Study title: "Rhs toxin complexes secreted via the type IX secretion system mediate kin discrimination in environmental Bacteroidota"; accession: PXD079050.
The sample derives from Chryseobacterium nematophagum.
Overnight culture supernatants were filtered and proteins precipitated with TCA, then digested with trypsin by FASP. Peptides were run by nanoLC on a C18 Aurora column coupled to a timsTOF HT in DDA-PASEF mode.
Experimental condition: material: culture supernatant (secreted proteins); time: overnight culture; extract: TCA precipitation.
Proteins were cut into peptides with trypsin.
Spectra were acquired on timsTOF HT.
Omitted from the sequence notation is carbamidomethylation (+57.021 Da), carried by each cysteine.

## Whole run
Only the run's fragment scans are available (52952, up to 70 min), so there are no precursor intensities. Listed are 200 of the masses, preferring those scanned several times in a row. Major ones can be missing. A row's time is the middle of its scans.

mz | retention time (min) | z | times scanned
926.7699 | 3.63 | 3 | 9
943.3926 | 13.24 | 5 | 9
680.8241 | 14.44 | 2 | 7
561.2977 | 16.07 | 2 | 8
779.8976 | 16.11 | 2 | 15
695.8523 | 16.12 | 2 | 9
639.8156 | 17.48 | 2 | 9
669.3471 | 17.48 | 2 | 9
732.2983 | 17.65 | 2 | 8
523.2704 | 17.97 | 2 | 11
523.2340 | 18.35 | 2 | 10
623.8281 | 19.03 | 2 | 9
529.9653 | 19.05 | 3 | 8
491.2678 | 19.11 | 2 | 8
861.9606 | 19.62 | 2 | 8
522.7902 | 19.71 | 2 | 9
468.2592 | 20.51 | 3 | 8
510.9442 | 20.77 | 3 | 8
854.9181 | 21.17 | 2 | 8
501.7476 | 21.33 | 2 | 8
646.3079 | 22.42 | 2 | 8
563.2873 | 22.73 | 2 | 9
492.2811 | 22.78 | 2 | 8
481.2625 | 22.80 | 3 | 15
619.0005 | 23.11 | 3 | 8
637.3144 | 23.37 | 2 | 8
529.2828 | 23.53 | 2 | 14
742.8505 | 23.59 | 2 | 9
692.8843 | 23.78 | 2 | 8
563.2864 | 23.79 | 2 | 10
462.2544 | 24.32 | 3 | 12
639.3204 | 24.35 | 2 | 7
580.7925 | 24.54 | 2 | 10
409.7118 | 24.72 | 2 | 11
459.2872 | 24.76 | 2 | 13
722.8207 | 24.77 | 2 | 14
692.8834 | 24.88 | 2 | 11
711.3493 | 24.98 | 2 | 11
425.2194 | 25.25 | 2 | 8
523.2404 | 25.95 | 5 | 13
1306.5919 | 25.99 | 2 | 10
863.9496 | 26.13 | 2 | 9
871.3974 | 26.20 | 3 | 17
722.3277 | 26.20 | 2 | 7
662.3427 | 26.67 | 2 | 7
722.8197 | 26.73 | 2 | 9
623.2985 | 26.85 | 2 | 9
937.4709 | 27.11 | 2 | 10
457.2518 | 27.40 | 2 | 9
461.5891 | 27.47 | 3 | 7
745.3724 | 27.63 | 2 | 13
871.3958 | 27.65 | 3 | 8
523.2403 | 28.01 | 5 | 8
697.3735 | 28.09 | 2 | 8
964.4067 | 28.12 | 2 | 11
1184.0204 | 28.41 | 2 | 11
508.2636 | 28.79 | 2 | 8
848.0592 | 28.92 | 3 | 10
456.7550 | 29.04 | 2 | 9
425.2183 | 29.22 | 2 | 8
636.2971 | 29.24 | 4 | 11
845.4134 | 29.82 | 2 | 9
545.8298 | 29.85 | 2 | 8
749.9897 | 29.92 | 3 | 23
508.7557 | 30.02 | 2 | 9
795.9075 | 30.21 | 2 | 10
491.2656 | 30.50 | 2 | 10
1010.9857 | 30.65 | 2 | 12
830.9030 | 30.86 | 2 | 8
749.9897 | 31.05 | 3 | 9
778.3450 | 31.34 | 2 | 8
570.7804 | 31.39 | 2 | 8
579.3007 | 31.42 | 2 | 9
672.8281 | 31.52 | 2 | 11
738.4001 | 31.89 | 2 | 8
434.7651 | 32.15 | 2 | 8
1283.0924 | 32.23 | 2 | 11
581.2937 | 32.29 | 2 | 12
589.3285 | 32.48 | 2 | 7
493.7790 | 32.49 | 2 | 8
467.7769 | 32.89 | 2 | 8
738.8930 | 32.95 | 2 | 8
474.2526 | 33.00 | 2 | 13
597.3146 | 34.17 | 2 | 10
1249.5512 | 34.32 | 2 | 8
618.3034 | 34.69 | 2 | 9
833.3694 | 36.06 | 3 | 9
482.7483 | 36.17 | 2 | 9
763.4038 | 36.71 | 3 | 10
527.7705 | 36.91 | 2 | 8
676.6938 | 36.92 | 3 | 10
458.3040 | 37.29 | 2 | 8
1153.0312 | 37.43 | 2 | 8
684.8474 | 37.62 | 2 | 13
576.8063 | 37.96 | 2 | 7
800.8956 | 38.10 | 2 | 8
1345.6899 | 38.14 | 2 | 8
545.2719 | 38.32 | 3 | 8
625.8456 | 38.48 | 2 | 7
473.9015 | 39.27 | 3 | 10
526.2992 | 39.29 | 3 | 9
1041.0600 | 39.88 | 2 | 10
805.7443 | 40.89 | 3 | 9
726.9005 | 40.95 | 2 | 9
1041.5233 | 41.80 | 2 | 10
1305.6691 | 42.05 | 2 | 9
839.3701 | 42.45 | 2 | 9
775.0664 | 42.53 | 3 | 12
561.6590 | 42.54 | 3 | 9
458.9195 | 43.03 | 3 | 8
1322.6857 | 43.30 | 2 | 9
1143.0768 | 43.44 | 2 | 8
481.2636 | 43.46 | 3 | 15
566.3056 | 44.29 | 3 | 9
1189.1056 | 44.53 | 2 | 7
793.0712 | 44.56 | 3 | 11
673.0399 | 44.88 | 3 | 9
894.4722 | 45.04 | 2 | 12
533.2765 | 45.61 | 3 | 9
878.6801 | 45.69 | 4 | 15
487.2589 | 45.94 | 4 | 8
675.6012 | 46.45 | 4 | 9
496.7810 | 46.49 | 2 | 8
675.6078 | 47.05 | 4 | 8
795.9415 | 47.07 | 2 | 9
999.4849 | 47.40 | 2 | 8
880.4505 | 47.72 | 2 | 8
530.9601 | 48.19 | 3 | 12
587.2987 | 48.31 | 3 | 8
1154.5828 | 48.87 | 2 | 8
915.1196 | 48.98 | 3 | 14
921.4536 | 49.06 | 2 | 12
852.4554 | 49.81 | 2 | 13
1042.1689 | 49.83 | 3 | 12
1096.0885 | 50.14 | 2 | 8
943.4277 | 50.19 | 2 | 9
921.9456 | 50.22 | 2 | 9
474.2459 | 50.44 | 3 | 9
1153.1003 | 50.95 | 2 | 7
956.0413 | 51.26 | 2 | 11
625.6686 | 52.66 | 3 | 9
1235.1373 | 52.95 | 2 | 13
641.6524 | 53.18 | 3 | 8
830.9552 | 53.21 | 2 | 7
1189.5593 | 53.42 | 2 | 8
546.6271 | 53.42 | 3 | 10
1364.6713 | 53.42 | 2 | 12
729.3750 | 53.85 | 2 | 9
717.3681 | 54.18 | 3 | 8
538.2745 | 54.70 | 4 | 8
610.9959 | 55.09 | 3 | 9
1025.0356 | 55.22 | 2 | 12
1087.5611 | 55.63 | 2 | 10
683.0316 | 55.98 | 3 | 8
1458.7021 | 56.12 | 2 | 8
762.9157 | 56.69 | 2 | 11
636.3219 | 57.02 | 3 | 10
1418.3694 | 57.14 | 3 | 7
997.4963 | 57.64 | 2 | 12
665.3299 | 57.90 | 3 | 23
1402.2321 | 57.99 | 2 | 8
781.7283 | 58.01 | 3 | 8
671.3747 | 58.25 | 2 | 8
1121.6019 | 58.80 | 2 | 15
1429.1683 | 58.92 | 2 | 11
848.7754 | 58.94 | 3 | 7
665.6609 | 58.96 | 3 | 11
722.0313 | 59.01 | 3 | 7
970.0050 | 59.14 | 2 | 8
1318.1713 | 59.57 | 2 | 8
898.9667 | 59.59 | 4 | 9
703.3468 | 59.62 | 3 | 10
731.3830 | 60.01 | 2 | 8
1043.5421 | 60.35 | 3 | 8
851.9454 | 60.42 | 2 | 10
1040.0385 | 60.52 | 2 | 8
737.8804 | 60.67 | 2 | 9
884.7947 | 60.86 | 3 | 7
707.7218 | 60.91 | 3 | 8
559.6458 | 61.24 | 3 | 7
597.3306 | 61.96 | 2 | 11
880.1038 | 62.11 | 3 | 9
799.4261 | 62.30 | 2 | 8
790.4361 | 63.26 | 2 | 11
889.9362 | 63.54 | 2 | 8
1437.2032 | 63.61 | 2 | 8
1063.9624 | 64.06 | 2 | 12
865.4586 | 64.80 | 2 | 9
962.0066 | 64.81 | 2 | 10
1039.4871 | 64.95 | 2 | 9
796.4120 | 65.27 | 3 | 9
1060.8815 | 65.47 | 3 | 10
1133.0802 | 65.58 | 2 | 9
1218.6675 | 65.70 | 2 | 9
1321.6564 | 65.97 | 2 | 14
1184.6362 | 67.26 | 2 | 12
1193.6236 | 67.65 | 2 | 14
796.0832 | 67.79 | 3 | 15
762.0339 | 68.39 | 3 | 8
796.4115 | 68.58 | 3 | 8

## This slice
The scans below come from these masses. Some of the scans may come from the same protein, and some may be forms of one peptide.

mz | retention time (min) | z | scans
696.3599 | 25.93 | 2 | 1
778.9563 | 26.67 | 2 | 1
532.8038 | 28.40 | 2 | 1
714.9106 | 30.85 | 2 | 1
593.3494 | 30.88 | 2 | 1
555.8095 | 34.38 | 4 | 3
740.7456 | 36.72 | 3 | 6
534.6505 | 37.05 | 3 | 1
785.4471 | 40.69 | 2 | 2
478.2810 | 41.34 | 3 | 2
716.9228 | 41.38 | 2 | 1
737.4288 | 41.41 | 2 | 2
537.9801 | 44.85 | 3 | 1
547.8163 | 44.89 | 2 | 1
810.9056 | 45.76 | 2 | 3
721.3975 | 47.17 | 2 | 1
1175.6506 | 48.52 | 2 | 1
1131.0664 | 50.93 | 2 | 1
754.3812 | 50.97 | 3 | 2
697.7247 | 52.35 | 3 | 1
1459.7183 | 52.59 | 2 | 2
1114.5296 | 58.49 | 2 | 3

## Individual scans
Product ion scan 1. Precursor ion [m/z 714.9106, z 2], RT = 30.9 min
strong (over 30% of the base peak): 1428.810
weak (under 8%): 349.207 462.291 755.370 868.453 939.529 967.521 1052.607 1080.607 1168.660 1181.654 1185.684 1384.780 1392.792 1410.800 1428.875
Explained peaks: precursor 1428.81 | b9 967.52 | b8 868.45 | b10 1080.61 | b11 1181.65 | b7 755.37 | y3 349.21 | a9 939.53 | y10-NH3 1168.66 | y4 462.29 | y10 1185.68 | a10 1052.61
Top candidate: SGVPREEIVLTTK (confident)

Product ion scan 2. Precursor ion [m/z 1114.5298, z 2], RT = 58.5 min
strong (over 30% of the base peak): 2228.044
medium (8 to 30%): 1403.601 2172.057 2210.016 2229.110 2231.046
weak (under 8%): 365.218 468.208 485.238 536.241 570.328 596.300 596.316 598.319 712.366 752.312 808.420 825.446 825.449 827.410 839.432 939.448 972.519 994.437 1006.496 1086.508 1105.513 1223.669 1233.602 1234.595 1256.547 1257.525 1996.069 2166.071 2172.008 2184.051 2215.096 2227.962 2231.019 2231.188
Explained peaks: precursor 2228.04 | y11 1403.60 | b7 825.45 | a5 570.33 | precursor-H2O²⁺ 1105.51 | b6 712.37 | y6 752.31 | b5 598.32 | y8 994.44 | y4 536.24 | b4 485.24 | y10 1256.55 | b7-NH3 808.42 | b8 972.52 | b4-NH3 468.21 | b10 1234.60
Top candidate: IQENINIFDFELSEEEMK (probable)

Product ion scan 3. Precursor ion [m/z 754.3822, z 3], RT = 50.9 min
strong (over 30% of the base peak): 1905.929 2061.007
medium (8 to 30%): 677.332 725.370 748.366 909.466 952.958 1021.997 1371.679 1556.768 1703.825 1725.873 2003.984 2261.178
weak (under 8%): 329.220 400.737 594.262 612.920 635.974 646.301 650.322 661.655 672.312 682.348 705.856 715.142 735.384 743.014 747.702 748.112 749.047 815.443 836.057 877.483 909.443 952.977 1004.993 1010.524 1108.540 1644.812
Explained peaks: y18 2061.01 | y16²⁺ 952.96 | y13 1556.77 | precursor-H2O³⁺ 748.37 | y17 2003.98 | y18-H2O²⁺ 1022.00 | y14 1703.83 | y19³⁺ 725.37 | y12-NH3²⁺ 677.33 | y15²⁺ 909.44
Top candidate: SIGVSNFWQEHLEALSQTSK (probable)

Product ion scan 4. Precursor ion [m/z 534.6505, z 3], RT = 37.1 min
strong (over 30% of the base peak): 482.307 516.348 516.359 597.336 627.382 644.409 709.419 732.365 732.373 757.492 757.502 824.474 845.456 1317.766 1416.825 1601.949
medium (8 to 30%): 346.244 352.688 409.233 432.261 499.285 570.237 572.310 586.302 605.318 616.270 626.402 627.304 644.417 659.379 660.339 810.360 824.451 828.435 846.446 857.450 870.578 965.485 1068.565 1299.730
Explained peaks: y6-NH3 627.38 | y7 757.49 | y13 1416.83 | y6 644.41 | y5 516.35 | b7 732.37 | y12 1317.77 | b8 845.46 | y8 870.58 | y12²⁺ 659.38 | y3 346.24 | y12-H2O 1299.73 | b6-NH3 586.30 | b8-NH3 828.44 | b11²⁺ 572.31 | b4 432.26
Top candidate: GKVFGNELLQGIAKK (confident)

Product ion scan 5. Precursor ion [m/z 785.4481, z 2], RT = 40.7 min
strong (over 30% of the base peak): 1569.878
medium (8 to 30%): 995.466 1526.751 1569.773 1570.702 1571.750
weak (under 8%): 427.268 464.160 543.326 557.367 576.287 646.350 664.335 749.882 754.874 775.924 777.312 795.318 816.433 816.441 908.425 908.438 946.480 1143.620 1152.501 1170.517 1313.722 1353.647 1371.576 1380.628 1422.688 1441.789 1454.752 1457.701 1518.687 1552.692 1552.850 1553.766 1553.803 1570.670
Explained peaks: precursor 1569.88 | y13 1441.79 | y10 1143.62 | y12 1313.72 | b4 427.27 | y7 816.43 | y5 543.33
Top candidate: KQGIVVESWSPLAR (probable)

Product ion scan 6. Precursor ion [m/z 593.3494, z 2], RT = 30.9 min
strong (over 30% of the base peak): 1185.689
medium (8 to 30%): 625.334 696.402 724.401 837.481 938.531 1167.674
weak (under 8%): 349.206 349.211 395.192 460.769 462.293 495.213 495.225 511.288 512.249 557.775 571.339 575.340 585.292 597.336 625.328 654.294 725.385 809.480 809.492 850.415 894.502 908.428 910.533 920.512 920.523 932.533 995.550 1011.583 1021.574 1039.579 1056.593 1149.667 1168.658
Compared with scan 1, the neutral mass is about 243.12 Da lighter. Recurring here: that scan's y3 and y4. Shifted by that mass: scan 1's b7 to 512.25 (b4 here), b8 to 625.33 (b5 here), b9 to 724.40 (b6 here), b10 to 837.48 (b7 here), b11 to 938.53 (b8 here).
Explained peaks: precursor 1185.69 | b6 724.40 | b7 837.48 | a6 696.40 | b8 938.53 | b5 625.33 | b4 512.25 | a7 809.49 | a8 910.53 | y4 462.29 | b8-H2O 920.52 | a9 1011.58 | y3 349.21 | y8 932.53 | b8-H2O²⁺ 460.77 | b9 1039.58 | b4-NH3 495.23 | b9-H2O²⁺ 511.29 | b9-H2O 1021.57 | a5 597.34
Top candidate: PREEIVLTTK (confident)

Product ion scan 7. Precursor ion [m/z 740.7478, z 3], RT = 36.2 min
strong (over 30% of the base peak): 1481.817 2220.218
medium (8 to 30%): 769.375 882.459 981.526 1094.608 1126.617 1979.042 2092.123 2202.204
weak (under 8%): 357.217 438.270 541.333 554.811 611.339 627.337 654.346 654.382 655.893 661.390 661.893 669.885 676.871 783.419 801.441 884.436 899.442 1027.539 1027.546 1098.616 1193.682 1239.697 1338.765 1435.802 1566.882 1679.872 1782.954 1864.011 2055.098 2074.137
Explained peaks: nothing assigned
Top candidate: unassigned

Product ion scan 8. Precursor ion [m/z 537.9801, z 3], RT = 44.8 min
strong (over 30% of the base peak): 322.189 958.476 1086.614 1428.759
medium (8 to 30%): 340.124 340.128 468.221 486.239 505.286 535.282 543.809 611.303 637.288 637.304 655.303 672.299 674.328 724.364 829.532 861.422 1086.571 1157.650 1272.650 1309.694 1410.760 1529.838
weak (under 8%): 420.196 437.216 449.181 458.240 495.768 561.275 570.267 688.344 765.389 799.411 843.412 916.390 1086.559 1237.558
Explained peaks: y10 1086.61 | y10²⁺ 543.81 | b13 1309.69 | y11 1157.65 | y8 829.53 | y12 1272.65 | b7-H2O 765.39
Top candidate: LLIDAPCSGLGVLKR (probable)

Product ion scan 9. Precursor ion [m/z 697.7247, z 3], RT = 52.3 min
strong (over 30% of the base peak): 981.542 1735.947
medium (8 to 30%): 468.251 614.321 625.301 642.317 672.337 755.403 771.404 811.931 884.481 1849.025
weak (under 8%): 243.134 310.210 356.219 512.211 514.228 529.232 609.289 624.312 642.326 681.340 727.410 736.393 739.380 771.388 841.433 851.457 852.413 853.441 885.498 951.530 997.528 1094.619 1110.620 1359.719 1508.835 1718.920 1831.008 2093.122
Explained peaks: y9 981.54 | y16 1735.95 | y6 672.34 | y7 771.40 | y17 1849.03 | b7 755.40 | y15²⁺ 811.93 | y8 884.48 | y4 468.25 | y16-NH3 1718.92 | b10 1110.62 | y10 1094.62 | b3 356.22 | y14 1508.84 | b6-NH3 681.34 | b9 997.53 | b8-NH3 852.41 | y17-H2O 1831.01 | b2 243.13
Top candidate: ELILNDGNKIPLVGFGTYK (confident)

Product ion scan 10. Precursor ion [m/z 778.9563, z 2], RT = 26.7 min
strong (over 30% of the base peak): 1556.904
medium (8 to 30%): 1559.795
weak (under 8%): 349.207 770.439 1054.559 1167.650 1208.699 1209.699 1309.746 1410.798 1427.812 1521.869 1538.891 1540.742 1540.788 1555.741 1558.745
Relative to scan 1, this peptide measures about 128.09 Da heavier. The peaks in common include that scan's y3. Shifted by that mass: that scan's b10 to 1208.70 (b11 here), b11 to 1309.75 (b12 here).
Explained peaks: precursor 1556.90 | b12 1309.75 | y10-H2O 1167.65 | y3 349.21 | b13 1410.80 | b11 iso1 1209.70 | b11 1208.70 | precursor-NH3²⁺ 770.44
Top candidate: KSGVPREEIVLTTK (possible)

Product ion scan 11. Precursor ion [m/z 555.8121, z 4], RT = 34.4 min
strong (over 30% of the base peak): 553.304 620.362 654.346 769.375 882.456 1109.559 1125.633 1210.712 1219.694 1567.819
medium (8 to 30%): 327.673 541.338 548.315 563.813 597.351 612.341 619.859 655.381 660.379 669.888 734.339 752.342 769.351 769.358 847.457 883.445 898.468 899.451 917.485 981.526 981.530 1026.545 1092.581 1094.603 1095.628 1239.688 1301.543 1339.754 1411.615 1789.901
Explained peaks: nothing assigned
Top candidate: no reliable match

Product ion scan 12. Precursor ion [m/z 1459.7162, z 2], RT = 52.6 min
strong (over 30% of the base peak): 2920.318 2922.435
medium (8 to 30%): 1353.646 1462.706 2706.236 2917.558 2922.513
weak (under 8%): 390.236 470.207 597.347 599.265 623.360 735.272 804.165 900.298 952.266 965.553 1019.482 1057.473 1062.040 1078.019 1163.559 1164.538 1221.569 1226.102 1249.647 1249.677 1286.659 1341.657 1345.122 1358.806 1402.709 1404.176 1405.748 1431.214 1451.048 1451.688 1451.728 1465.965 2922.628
Explained peaks: y22 2706.24 | y22²⁺ 1353.65 | y3 470.21 | y22-NH3²⁺ 1345.12
Top candidate: IVPAVNQIEFHPGYWQPELTEYCK (possible)

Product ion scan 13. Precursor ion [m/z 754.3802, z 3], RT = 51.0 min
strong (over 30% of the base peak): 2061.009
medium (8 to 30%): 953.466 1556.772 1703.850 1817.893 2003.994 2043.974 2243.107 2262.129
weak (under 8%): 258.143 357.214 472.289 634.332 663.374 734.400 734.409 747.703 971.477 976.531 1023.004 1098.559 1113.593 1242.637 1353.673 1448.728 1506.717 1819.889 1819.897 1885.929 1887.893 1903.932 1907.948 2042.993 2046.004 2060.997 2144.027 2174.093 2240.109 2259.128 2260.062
Same precursor as scan 3 and at about the same time. Recurring here: scan 3's y13, y14, y17 and y18.
Explained peaks: y18 2061.01 | y13 1556.77 | y14 1703.85 | y18-NH3 2043.97 | y17 2003.99 | y15 1817.89 | b3 258.14 | y19 2174.09 | y7 734.41 | y10 1113.59 | y16-NH3 1887.89 | y9 976.53 | y11 1242.64 | b4 357.21 | y6 663.37 | y18-H2O 2042.99 | y12-NH3 1353.67
Top candidate: SIGVSNFWQEHLEALSQTSK (confident)

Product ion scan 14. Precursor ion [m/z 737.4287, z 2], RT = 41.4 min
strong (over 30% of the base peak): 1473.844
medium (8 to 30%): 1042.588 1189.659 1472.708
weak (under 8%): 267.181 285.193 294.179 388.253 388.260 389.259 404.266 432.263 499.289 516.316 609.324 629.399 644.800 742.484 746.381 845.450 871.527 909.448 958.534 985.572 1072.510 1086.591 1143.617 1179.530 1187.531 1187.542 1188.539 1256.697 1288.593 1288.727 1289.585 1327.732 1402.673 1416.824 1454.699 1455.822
Compared with scan 4, the neutral mass is about 128.09 Da lighter. Recurring here: that scan's b4 and b8. Shifted by that mass: that scan's y5 to 388.25 (y4 here), y6 to 516.32 (y5 here), y7 to 629.40 (y6 here), y8 to 742.48 (y7 here), y12 to 1189.66 (y11 here).
Explained peaks: precursor 1473.84 | y11 1189.66 | y10 1042.59 | b11 1143.62 | y5 516.32 | y12 1288.73 | y6 629.40 | b4 432.26 | y7 742.48 | b3 285.19 | y8 871.53 | y9 985.57 | b3-H2O 267.18 | b8 845.45 | b12 1256.70 | b10 1086.59 | y13 1416.82 | a4 404.27 | y5-NH3 499.29 | b9 958.53 | y4 388.25 | b13 1327.73
Top candidate: GKVFGNELLQGIAK (confident)
Further peaks fit a co-eluting peptide: ALTDYYHSLDFK, 2+, precursor 736.86. Ions: y2 294.18 | y5 609.32 | y6 746.38 | y7 909.45 | y8 1072.51 | b10 1179.53 | y9 1187.54 | y10 1288.59

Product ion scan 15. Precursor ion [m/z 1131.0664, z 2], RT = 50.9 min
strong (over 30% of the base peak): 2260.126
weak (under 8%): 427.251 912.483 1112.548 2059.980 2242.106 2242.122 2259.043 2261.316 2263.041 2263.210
Explained peaks: nothing assigned
Top candidate: SIGVSNFWQEHLEALSQTSK (possible)

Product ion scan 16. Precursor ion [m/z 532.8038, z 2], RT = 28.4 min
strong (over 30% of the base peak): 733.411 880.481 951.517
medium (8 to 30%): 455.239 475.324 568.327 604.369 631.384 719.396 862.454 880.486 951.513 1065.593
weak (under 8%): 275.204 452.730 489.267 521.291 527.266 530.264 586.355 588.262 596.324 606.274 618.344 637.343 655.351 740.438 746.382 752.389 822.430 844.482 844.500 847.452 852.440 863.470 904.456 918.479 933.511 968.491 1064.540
Explained peaks: y7 880.48 | y6 733.41 | y5 604.37 | y8 951.51 | y4 475.32 | y7-H2O 862.45 | y5-H2O 586.36 | y8-H2O 933.51 | b8 918.48 | y2 275.20
Top candidate: IAFEESLKK (confident)

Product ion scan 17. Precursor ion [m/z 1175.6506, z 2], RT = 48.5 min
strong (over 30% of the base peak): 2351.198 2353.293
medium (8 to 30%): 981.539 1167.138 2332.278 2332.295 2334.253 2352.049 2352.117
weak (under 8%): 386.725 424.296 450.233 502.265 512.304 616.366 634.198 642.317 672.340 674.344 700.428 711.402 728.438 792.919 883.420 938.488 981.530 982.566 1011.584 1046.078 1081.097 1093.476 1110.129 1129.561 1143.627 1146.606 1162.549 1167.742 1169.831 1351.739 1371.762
Relative to scan 9, this peptide measures about 259.13 Da heavier. The peaks in common include that scan's y6 and y9. Shifted by that mass: scan 9's b2 to 502.27 (b4 here).
Explained peaks: precursor-NH3²⁺ 1167.14 | y9 981.54 | b4 502.27 | y6 672.34 | y20²⁺ 1110.13 | y4-H2O 450.23 | b6 728.44 | b6-NH3 711.40 | y19²⁺ 1046.08 | b12-H2O 1351.74
Top candidate: MKELILNDGNKIPLVGFGTYK (probable)

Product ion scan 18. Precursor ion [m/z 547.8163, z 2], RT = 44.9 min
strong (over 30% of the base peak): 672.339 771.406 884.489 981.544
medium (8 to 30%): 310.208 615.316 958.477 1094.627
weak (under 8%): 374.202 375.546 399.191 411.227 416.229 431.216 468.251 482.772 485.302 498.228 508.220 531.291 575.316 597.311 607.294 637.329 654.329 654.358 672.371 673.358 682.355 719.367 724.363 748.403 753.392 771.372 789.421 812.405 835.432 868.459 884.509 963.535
Compared with scan 9, the neutral mass is about 996.53 Da lighter. Shared peaks include scan 9's y4, y6, y7, y8 and y9.
Explained peaks: y7 771.41 | y9 981.54 | y8 884.49 | y6 672.34 | precursor 1094.63 | y5 615.32 | y4 468.25 | y6-H2O 654.33 | y5-H2O 597.31 | y9-H2O 963.54 | y7-H2O 753.39 | y3 411.23
Top candidate: IPLVGFGTYK (confident)

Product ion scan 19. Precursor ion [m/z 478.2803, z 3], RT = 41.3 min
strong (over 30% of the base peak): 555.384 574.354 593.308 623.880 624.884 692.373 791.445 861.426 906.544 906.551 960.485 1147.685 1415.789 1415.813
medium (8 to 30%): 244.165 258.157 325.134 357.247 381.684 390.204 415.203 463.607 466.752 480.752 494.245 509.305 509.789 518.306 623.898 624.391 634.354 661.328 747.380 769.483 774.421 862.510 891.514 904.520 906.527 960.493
Explained peaks: y10 1147.69 | b7-NH3 861.43 | y11²⁺ 623.88 | y8 906.54 | y10²⁺ 574.35 | y5 555.38 | y2 244.17 | y7 769.48 | y3 357.25 | a2 258.16 | b8-NH3 960.49 | b6-NH3²⁺ 381.68 | b8-NH3²⁺ 480.75
Top candidate: WVIQHDVVVIPK (confident)

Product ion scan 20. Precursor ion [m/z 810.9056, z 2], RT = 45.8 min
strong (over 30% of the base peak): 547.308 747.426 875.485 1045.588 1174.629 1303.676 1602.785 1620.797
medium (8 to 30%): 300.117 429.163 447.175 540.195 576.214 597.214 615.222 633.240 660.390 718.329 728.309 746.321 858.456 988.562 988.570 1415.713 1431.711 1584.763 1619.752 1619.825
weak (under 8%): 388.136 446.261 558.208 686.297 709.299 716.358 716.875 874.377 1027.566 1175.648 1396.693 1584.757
Explained peaks: y8 875.49 | y10 1045.59 | y7 747.43 | precursor 1620.80 | y11 1174.63 | y12 1303.68 | y5 547.31 | b5 576.21 | b7 746.32 | b4 447.18 | b6 633.24 | b6-H2O 615.22 | a7 718.33 | b7-H2O 728.31 | y9 988.57 | y6 660.39 | y8-NH3 858.46 | b4-H2O 429.16 | b3-H2O 300.12 | y4 446.26 | b5-H2O 558.21 | internal EEE 388.14 | y10-H2O 1027.57 | b8 874.38
Top candidate: STEEEGIQSITDALK (confident)

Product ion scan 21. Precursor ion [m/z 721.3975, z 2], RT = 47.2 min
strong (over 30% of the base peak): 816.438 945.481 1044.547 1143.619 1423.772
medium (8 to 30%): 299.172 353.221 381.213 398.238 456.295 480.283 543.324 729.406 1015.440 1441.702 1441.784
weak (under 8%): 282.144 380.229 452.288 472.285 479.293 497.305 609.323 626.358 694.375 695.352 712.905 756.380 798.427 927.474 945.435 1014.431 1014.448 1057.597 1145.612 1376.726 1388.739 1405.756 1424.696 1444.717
Against scan 5, this peptide measures about 128.10 Da lighter. The peaks in common include scan 5's y5, y7 and y10. Moved by the same mass: scan 5's b4 to 299.17 (b3 here).
Explained peaks: y8 945.48 | y9 1044.55 | y7 816.44 | y10 1143.62 | y6 729.41 | y5 543.32 | precursor 1441.78 | b3 299.17 | y4 456.30 | b4 398.24 | b4-NH3 381.21 | b5-NH3 480.28 | b6-NH3 609.32 | y8-H2O 927.47 | b5 497.31 | b4-H2O 380.23 | b3-NH3 282.14 | b5-H2O 479.29 | b6 626.36 | y7-H2O 798.43
Top candidate: QGIVVESWSPLAR (confident)

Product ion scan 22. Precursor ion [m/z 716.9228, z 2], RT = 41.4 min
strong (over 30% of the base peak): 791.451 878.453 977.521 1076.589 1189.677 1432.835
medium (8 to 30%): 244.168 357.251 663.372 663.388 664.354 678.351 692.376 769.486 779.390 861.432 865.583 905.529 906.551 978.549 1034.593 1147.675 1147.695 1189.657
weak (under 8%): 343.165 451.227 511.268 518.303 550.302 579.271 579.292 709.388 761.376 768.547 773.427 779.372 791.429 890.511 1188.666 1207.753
The same neutral mass as scan 19, at another charge and at about the same time. Recurring here: that scan's y2, y3, y7, y8 and y10.
Explained peaks: precursor 1432.84 | b9 1076.59 | b10 1189.68 | b7 878.45 | b8 977.52 | y2 244.17 | y8 906.55 | b6 779.39 | b5 664.35 | y7 769.49 | y3 357.25 | y9 1034.59 | b7-NH3 861.43 | y10 1147.68 | b6-H2O 761.38
Top candidate: WVIQHDVVVIPK (confident)

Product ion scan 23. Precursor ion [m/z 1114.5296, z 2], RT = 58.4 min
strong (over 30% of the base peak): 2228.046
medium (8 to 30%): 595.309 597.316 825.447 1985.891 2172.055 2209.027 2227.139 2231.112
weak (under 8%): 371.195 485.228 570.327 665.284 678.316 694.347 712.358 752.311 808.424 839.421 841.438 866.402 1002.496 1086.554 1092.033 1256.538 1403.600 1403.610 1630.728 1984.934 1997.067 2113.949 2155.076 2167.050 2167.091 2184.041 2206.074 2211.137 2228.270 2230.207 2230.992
The same precursor as scan 2 and at about the same time. The peaks in common include scan 2's b4, b6, b7, y6, y10 and y11.
Explained peaks: precursor 2228.05 | b7 825.45 | y11 1403.60 | b7-NH3 808.42 | y10 1256.54 | y13 1630.73 | b4 485.23 | b6 712.36 | y6 752.31 | b3 371.20 | b6-H2O 694.35 | y5 665.28
Top candidate: IQENINIFDFELSEEEMK (probable)

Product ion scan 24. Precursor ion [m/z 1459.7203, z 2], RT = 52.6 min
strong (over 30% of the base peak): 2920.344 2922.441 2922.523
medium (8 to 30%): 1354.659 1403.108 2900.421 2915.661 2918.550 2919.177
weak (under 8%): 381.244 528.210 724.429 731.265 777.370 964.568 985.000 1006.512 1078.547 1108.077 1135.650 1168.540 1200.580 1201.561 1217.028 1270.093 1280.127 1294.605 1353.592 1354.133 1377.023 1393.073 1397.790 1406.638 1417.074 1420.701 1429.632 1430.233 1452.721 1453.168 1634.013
Explained peaks: b4 381.24 | y10 1353.59
Top candidate: IVPAVNQIEFHPGYWQPELTEYCK (possible)

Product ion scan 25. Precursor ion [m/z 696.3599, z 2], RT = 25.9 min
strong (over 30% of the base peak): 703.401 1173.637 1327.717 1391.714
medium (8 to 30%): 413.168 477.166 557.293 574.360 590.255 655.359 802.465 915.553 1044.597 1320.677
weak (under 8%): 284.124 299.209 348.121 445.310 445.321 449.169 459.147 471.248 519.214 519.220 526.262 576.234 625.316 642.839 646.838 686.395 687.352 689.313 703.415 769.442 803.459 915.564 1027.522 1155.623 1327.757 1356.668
Explained peaks: precursor 1391.71 | y10 1173.64 | y6 703.40 | y7 802.47 | y11 1320.68 | y8 915.55 | y9 1044.60 | b4 477.17 | y5 574.36 | b5 590.26 | b4-CH4SO 413.17 | b6 689.31 | b3 348.12 | y10-H2O 1155.62 | y4 445.31 | precursor-H2O²⁺ 687.35 | b6-CH4SO 625.32 | a4 449.17 | b3-CH4SO 284.12 | internal GKI 299.21 | internal M(+15.99)EEL 519.21 | internal EELV 471.25 | b4-H2O 459.15
Top candidate: AM(+15.99)EELVEEGKIK (confident)

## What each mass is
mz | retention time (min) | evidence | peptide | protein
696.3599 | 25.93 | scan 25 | AM(+15.99)EELVEEGKIK | Aldo/keto reductase (A0A3M7LCY4)
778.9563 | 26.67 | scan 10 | KSGVPREEIVLTTK (uncertain) | Aldo/keto reductase (A0A3M7LCY4), if the peptide is right
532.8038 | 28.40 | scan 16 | IAFEESLKK | Aldo/keto reductase (A0A3M7LCY4)
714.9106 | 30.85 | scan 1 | SGVPREEIVLTTK | Aldo/keto reductase (A0A3M7LCY4)
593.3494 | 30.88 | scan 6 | PREEIVLTTK | Aldo/keto reductase (A0A3M7LCY4)
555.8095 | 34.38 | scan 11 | no label | -
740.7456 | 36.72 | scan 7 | no label | -
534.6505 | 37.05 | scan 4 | GKVFGNELLQGIAKK | Aldo/keto reductase (A0A3M7LCY4)
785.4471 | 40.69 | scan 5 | KQGIVVESWSPLAR | Aldo/keto reductase (A0A3M7LCY4)
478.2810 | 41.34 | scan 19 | WVIQHDVVVIPK | Aldo/keto reductase (A0A3M7LCY4)
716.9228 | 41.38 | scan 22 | WVIQHDVVVIPK | Aldo/keto reductase (A0A3M7LCY4)
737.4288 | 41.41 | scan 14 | GKVFGNELLQGIAK | Aldo/keto reductase (A0A3M7LCY4)
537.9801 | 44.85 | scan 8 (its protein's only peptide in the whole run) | LLIDAPCSGLGVLKR | RsmB/NOP family class I SAM-dependent RNA methyltransferase (A0A3M7TKL9) (rests on one peptide)
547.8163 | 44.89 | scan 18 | IPLVGFGTYK | Aldo/keto reductase (A0A3M7LCY4)
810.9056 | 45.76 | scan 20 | STEEEGIQSITDALK | Aldo/keto reductase (A0A3M7LCY4)
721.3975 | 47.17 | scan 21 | QGIVVESWSPLAR | Aldo/keto reductase (A0A3M7LCY4)
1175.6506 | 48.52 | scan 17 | MKELILNDGNKIPLVGFGTYK | Aldo/keto reductase (A0A3M7LCY4)
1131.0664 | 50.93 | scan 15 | SIGVSNFWQEHLEALSQTSK (uncertain) | Aldo/keto reductase (A0A3M7LCY4), if the peptide is right
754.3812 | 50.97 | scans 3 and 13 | SIGVSNFWQEHLEALSQTSK | Aldo/keto reductase (A0A3M7LCY4)
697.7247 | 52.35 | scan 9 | ELILNDGNKIPLVGFGTYK | Aldo/keto reductase (A0A3M7LCY4)
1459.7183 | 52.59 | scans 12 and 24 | IVPAVNQIEFHPGYWQPELTEYCK (uncertain) | Aldo/keto reductase (A0A3M7LCY4), if the peptide is right
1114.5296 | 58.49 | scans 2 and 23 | IQENINIFDFELSEEEMK | Aldo/keto reductase (A0A3M7LCY4)

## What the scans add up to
- Scans 1, 2, 3, 4, 5, 6, 9, 13, 14, 16, 17, 18, 19, 20, 21, 22, 23 and 25: 15 peptides of Aldo/keto reductase (D1632_09640, A0A3M7LCY4). These scans cover residues 1-36, 61-73, 86-94, 127-158, 183-211, 223-234 and 241-258 of its 280 residues. Scans 10, 12, 15 and 24 may belong here too.